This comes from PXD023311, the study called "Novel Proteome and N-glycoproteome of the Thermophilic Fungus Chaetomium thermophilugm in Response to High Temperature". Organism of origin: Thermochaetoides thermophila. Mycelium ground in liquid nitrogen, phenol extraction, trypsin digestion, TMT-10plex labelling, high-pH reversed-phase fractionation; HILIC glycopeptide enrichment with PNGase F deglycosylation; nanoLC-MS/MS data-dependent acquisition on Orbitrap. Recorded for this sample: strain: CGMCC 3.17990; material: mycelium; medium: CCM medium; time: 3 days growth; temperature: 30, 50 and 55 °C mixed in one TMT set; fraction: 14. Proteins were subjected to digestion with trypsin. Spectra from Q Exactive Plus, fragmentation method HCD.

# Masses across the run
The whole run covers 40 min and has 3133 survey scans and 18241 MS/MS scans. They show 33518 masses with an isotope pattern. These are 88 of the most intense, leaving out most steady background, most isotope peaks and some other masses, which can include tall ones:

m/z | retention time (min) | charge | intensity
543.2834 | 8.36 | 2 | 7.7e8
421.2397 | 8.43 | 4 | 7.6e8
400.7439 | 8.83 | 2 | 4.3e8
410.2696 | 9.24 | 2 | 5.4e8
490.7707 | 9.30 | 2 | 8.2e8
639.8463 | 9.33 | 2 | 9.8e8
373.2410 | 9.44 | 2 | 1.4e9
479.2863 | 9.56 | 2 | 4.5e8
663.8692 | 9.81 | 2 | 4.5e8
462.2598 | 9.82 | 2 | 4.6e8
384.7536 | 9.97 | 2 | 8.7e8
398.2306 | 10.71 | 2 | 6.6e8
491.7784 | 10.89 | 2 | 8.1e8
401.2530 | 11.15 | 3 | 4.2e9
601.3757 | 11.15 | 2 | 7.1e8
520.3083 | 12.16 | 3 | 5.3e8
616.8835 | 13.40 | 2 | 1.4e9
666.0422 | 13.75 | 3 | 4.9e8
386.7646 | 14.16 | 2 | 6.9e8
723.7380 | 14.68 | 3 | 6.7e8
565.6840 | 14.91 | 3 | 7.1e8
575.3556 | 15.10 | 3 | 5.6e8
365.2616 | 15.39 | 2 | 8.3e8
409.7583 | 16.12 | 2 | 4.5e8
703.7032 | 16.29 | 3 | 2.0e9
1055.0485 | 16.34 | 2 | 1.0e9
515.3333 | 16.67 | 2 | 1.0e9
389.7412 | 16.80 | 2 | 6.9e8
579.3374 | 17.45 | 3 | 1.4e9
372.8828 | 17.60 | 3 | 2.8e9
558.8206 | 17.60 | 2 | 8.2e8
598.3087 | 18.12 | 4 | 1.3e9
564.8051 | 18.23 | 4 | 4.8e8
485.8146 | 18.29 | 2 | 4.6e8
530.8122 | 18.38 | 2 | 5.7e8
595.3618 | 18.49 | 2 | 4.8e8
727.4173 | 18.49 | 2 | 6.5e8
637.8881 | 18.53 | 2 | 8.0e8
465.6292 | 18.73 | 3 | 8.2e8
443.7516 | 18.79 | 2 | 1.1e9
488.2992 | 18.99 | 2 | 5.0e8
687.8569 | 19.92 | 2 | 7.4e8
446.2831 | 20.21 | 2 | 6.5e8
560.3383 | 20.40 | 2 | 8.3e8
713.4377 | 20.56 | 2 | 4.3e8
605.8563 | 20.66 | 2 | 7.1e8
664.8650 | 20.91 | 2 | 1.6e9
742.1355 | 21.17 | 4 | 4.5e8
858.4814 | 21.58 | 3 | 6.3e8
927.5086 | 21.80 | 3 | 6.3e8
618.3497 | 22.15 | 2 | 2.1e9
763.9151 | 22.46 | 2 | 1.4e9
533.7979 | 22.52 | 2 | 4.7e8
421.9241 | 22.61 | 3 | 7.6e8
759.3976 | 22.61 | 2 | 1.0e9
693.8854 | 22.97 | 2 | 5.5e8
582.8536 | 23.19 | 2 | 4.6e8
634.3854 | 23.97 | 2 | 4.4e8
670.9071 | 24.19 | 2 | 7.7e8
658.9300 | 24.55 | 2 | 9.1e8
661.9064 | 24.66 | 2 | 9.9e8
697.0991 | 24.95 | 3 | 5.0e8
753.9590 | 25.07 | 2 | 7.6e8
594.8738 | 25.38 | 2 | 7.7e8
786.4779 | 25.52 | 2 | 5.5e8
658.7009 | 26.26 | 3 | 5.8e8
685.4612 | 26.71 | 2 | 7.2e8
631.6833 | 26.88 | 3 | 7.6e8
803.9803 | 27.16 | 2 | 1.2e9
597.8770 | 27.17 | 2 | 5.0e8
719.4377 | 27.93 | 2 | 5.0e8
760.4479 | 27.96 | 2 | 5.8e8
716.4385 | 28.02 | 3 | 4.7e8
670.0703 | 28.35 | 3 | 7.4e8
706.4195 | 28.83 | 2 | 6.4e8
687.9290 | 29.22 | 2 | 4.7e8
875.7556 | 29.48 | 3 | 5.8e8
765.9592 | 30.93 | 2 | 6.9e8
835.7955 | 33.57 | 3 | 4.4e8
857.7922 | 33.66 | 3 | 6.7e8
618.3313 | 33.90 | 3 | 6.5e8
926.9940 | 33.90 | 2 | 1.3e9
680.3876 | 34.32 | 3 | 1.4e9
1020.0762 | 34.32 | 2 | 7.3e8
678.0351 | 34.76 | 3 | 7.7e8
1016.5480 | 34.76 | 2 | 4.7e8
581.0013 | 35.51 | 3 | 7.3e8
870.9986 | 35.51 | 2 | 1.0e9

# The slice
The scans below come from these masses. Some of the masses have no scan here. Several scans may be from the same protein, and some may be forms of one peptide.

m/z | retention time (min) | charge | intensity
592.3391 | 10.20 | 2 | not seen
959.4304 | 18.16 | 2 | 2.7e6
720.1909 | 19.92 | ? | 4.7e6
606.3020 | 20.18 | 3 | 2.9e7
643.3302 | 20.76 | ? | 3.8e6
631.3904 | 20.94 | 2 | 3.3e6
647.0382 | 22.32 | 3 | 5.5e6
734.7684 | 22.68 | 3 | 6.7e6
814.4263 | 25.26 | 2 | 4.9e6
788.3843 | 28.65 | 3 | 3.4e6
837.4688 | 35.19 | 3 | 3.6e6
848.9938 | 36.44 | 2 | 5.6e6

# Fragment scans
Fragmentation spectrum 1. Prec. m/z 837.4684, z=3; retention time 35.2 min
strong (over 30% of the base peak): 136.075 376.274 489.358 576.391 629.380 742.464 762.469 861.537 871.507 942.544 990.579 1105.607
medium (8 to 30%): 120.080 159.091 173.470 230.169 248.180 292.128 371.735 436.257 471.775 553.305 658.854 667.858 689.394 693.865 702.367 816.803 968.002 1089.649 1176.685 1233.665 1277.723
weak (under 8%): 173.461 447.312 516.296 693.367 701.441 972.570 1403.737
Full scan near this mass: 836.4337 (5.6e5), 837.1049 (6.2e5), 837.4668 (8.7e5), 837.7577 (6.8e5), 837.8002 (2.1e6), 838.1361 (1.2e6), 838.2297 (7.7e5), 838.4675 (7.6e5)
Proposed peptides:
1) (tmt)-TGAGLIEAYQTSVEVWSLK(tmt)	very strong, 99%
Protein: Uncharacterized protein (CTHT_0025230, G0S5X1, Chaetomium thermophilum)
Annotation: 136.075: Y immonium | 159.091: W immonium | 230.169: intact tag | 292.128: YQ internal | 376.274: y1 | 489.358: y2 | 516.296: b4 | 576.391: y3 | 629.380: b5 | 742.464: b6 | 762.469: y4 | 861.537: y5 | 871.507: b7 | 942.544: b8 | 972.570: y6-18 | 990.579: y6 | 1089.649: y7 | 1105.607: b9 | 1176.685: y8 | 1233.665: b10 | 1277.723: y9 | 1403.737: b12-18

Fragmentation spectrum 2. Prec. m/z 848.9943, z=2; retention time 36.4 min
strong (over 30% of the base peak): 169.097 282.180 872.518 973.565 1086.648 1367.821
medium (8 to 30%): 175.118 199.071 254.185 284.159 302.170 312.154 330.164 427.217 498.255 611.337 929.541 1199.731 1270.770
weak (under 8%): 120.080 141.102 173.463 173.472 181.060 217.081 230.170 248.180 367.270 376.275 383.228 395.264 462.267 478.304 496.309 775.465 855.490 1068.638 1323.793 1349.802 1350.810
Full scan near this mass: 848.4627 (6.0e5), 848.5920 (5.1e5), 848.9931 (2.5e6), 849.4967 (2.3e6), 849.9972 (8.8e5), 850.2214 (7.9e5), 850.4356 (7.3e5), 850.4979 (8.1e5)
Proposed peptides:
1) (ac)-SSLPAILTPSLLSSIR	very strong, 99%
Protein: Carboxymuconolactone decarboxylase-like domain-containing protein (CTHT_0068010, G0SGY5, Chaetomium thermophilum)
Annotation: 141.102: PA-28 internal | 169.097: PA internal | 175.118: y1 | 199.071: b2-18 | 217.081: b2 | 282.180: LPA internal | 302.170: a3 | 312.154: b3-18 | 330.164: b3 | 395.264: LPAI internal | 427.217: b4 | 462.267: y4 | 496.309: PAILT internal | 498.255: b5 | 611.337: b6 | 775.465: y7 | 855.490: y8-17 | 872.518: y8 | 973.565: y9 | 1068.638: y10-18 | 1086.648: y10 | 1199.731: y11 | 1270.770: y12 | 1349.802: y13-18 | 1350.810: y13-18 M+1 | 1367.821: y13

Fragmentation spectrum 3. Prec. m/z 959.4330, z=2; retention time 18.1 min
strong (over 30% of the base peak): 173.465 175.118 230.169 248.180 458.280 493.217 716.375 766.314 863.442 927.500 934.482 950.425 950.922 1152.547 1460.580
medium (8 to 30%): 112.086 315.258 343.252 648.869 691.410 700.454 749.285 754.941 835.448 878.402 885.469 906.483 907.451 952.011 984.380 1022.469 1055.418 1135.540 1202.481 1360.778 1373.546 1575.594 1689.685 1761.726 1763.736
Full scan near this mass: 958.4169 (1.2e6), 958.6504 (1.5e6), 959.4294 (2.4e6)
Proposed peptides:
1) (tmt)-LDSGNFAW(diox)GSEGC(cam)TR	strong, 90%
Protein: 40S ribosomal protein S8 (CTHT_0005360, G0RY45, Chaetomium thermophilum)
Annotation: 112.086: R-17 immonium | 175.118: y1 | 230.169: intact tag | 315.258: a1 | 343.252: b1 | 458.280: b2 | 493.217: y4 | 716.375: b5 | 749.285: y7-17 | 766.314: y7 | 835.448: a6 | 863.442: b6 | 906.483: a7 | 934.482: b7 | 950.425: parent-18(2+) | 950.922: parent-17(2+) | 984.380: y8 | 1055.418: y9 | 1152.547: b8 | 1202.481: y10 | 1373.546: y12 | 1460.580: y13 | 1575.594: y14

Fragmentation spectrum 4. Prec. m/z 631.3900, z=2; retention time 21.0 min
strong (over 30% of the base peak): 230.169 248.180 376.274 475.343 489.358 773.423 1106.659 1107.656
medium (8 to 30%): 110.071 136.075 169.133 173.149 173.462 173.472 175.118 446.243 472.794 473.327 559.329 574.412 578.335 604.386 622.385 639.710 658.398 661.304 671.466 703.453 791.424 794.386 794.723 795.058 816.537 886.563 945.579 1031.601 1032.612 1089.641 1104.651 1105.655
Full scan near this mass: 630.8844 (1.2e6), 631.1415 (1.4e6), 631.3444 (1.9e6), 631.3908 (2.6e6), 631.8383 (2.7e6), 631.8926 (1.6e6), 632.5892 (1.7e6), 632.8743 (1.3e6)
Proposed peptides:
1) (tmt)-SEIVDLK(tmt)	very strong, 99%
Protein: Carboxymuconolactone decarboxylase-like domain-containing protein (CTHT_0068010, G0SGY5, Chaetomium thermophilum)
Annotation: 230.169: intact tag | 376.274: y1 | 446.243: b2 | 489.358: y2 | 559.329: b3 | 604.386: y3 | 622.385: parent-18(2+) | 658.398: b4 | 703.453: y4 | 773.423: b5 | 816.537: y5 | 945.579: y6

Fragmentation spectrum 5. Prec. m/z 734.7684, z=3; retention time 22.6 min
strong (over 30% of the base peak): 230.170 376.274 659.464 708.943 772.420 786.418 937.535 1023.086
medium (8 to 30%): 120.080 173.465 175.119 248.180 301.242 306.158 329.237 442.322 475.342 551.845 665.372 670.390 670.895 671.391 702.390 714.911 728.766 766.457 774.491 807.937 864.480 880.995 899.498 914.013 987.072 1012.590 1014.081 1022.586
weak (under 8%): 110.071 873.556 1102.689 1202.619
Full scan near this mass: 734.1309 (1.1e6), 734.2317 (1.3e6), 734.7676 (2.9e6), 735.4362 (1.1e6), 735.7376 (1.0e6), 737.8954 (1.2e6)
Proposed peptides:
1) (tmt)-VLGGDDGK(tmt)EVDAIVK(tmt)	very strong, 99%
Protein: Putative transporter protein (CTHT_0004540, G0RXW6, Chaetomium thermophilum)
Annotation: 230.170: intact tag | 301.242: a1 | 329.237: b1 | 376.274: y1 | 442.322: b2 | 475.342: y2 | 659.464: y4 | 665.372: b9(2+) | 671.391: b5 | 708.943: y9(2+) | 714.911: b10(2+) | 728.766: parent-18(3+) | 766.457: y10(2+) | 772.420: b11(2+) | 774.491: y5 | 786.418: b6 | 807.937: b12(2+) | 864.480: b13(2+) | 873.556: y6 | 880.995: y13(2+) | 914.013: b14(2+) | 937.535: y14(2+)

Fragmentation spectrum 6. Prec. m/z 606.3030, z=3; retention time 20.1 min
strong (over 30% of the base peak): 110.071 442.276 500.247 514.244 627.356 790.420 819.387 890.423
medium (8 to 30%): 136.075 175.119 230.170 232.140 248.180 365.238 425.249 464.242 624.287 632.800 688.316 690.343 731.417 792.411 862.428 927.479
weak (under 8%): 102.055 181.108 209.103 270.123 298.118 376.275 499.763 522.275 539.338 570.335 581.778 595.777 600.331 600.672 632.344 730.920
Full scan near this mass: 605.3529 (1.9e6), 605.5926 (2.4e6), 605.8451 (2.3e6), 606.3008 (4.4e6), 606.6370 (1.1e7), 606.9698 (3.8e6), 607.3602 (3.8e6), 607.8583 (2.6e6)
Proposed peptides:
1) (tmt)-Q(-nh3)WYEAHYGQPLGR	moderate, 70%
2) something else	very weak, 30%
Protein: 40S ribosomal protein S8 (CTHT_0005360, G0RY45, Chaetomium thermophilum), if the peptide is right
Annotation: 102.055: E immonium | 110.071: H immonium | 136.075: Y immonium | 175.119: y1 | 181.108: AH-28 internal | 209.103: AH internal | 230.170: intact tag | 232.140: y2 | 425.249: y4-17 | 442.276: y4 | 464.242: y8(2+) | 499.763: y9(2+) | 514.244: b6(2+) | 570.335: y5 | 595.777: b7(2+) | 624.287: b8(2+) | 627.356: y6 | 688.316: b9(2+) | 690.343: b3 | 790.420: y7 | 819.387: b4 | 862.428: a5 | 890.423: b5 | 927.479: y8

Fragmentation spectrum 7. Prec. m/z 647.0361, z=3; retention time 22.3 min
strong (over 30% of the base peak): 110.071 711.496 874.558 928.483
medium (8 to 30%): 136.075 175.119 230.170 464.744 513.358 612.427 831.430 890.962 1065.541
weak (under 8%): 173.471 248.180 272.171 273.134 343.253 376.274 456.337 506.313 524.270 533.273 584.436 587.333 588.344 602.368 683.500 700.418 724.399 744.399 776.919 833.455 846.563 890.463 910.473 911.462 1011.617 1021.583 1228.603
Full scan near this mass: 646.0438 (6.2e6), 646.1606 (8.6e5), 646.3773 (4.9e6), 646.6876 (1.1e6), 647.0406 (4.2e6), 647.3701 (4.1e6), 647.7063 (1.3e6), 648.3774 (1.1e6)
Proposed peptides:
1) (tmt)-IIGVVYHPSNNELVR	very strong, 99%
Protein: 40S ribosomal protein S8 (CTHT_0005360, G0RY45, Chaetomium thermophilum)
Annotation: 110.071: H immonium | 136.075: Y immonium | 175.119: y1 | 230.170: intact tag | 343.253: b1 | 456.337: b2 | 464.744: y8(2+) | 506.313: b7(2+) | 513.358: b3 | 524.270: y9-18(2+) | 533.273: y9(2+) | 584.436: a4 | 612.427: b4 | 683.500: a5 | 711.496: b5 | 744.399: y6 | 776.919: b12(2+) | 831.430: y7 | 833.455: b13(2+) | 846.563: a6 | 874.558: b6 | 910.473: y8-18 | 911.462: y8-17 | 928.483: y8 | 1011.617: b7 | 1065.541: y9 | 1228.603: y10

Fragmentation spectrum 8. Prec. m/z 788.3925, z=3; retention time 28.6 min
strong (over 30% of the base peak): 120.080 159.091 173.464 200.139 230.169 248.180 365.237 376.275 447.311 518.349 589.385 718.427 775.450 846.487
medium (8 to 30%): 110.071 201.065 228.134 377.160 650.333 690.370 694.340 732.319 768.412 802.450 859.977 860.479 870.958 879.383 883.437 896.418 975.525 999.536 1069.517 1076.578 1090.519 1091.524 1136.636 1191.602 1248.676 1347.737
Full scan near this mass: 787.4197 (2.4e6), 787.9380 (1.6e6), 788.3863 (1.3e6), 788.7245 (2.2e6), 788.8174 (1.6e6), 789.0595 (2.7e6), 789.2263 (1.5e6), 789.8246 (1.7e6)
Proposed peptides:
1) (tmt)-W(diox)WDYFLDTEAGEAAAK(tmt)	weak, 45%
2) (tmt)-WW(diox)DYFLDTEAGEAAAK(tmt)	weak, 45%
3) something else	very weak, 10%
Protein: Fatty acid hydroxylase domain-containing protein (CTHT_0032630, G0S586, Chaetomium thermophilum)
Annotation (first sequence): 120.080: F immonium | 159.091: W immonium | 230.169: intact tag | 376.275: y1 | 447.311: y2 | 518.349: y3 | 589.385: y4 | 718.427: y5 | 775.450: y6 | 846.487: y7 | 975.525: y8 | 1076.578: y9 | 1191.602: y10

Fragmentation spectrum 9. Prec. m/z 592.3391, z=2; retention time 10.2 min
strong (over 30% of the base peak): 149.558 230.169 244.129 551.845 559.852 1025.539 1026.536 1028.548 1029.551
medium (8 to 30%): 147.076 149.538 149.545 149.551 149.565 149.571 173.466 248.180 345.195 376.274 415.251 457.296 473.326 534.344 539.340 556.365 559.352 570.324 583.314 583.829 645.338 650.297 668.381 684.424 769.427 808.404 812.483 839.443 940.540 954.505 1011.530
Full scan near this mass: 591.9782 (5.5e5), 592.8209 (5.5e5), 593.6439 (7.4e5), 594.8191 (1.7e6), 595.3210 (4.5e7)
Proposed peptides: no confident match

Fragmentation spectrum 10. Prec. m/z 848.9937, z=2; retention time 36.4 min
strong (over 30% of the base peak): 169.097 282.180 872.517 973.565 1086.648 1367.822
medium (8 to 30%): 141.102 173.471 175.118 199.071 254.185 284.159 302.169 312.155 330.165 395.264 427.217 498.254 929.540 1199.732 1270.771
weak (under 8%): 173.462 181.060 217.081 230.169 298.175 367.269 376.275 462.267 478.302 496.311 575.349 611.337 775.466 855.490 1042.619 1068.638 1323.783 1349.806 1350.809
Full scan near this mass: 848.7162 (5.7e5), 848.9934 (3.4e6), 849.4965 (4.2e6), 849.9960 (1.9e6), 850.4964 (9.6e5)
The same precursor as scan 2 and at about the same time. Recurring here: scan 2's y4, y7, y8, y9, y10, y11, y12 and y13.
Proposed peptides:
1) (ac)-SSLPAILTPSLLSSIR	very strong, 99%
Protein: Carboxymuconolactone decarboxylase-like domain-containing protein (CTHT_0068010, G0SGY5, Chaetomium thermophilum)
Annotation: 141.102: PA-28 internal | 169.097: PA internal | 175.118: y1 | 199.071: b2-18 | 217.081: b2 | 282.180: LPA internal | 298.175: SLP internal | 302.169: a3 | 312.155: b3-18 | 330.165: b3 | 395.264: LPAI internal | 427.217: b4 | 462.267: y4 | 496.311: PAILT internal | 498.254: b5 | 575.349: y5 | 611.337: b6 | 775.466: y7 | 855.490: y8-17 | 872.517: y8 | 973.565: y9 | 1068.638: y10-18 | 1086.648: y10 | 1199.732: y11 | 1270.771: y12 | 1349.806: y13-18 | 1367.822: y13

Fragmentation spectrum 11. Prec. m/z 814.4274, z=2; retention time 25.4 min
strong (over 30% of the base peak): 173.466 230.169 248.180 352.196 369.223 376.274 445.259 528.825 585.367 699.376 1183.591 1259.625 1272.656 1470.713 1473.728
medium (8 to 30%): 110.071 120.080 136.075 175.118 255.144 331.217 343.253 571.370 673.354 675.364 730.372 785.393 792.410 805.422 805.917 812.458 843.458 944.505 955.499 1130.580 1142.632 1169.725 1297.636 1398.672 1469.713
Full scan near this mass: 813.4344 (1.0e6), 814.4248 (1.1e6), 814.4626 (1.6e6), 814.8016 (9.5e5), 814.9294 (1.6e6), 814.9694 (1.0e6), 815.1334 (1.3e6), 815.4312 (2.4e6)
Proposed peptides:
1) (tmt)-TNPMGITWEPPR	very strong, 99%
Protein: Mitochondrial inner membrane protein oxa1-like protein (CTHT_0069130, G0SH89, Chaetomium thermophilum)
Annotation: 175.118: y1 | 230.169: intact tag | 255.144: y2-17 | 331.217: b1 | 352.196: y3-17 | 369.223: y3 | 445.259: b2 | 673.354: b4 | 730.372: b5 | 785.393: y6 | 805.422: parent-18(2+) | 805.917: parent-17(2+) | 843.458: b6 | 944.505: b7 | 955.499: y8 | 1130.580: b8 | 1183.591: y10 | 1259.625: b9 | 1297.636: y11

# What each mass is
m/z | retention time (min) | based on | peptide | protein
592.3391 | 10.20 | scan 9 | unlabelled | -
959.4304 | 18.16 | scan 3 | (tmt)-LDSGNFAW(diox)GSEGC(cam)TR | 40S ribosomal protein S8 (G0RY45)
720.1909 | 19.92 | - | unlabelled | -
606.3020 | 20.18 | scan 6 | (tmt)-Q(-nh3)WYEAHYGQPLGR (uncertain) | 40S ribosomal protein S8 (G0RY45), if the peptide is right
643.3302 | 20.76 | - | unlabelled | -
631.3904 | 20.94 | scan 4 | (tmt)-SEIVDLK(tmt) | Carboxymuconolactone decarboxylase-like domain-containing protein (G0SGY5)
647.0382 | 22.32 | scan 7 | (tmt)-IIGVVYHPSNNELVR | 40S ribosomal protein S8 (G0RY45)
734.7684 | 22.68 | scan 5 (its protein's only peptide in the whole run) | (tmt)-VLGGDDGK(tmt)EVDAIVK(tmt) | Putative transporter protein (G0RXW6) (rests on one peptide)
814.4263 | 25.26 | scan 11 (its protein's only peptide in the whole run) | (tmt)-TNPMGITWEPPR | Mitochondrial inner membrane protein oxa1-like protein (G0SH89) (rests on one peptide)
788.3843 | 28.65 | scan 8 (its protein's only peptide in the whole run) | (tmt)-W(diox)WDYFLDTEAGEAAAK(tmt) (site uncertain) | Fatty acid hydroxylase domain-containing protein (G0S586) (rests on one peptide)
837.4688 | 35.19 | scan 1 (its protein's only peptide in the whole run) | (tmt)-TGAGLIEAYQTSVEVWSLK(tmt) | Uncharacterized protein (G0S5X1) (rests on one peptide)
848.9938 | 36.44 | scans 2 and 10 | (ac)-SSLPAILTPSLLSSIR | Carboxymuconolactone decarboxylase-like domain-containing protein (G0SGY5)

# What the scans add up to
- Scans 2, 4 and 10: 2 peptides of Carboxymuconolactone decarboxylase-like domain-containing protein (CTHT_0068010, G0SGY5, Chaetomium thermophilum). These scans cover residues 2-17 and 249-255 of its 256 residues.
- Scans 3 and 7: 2 peptides of 40S ribosomal protein S8 (CTHT_0005360, G0RY45, Chaetomium thermophilum). These scans cover residues 60-74 and 78-92 of its 202 residues. Scan 6 may belong here too.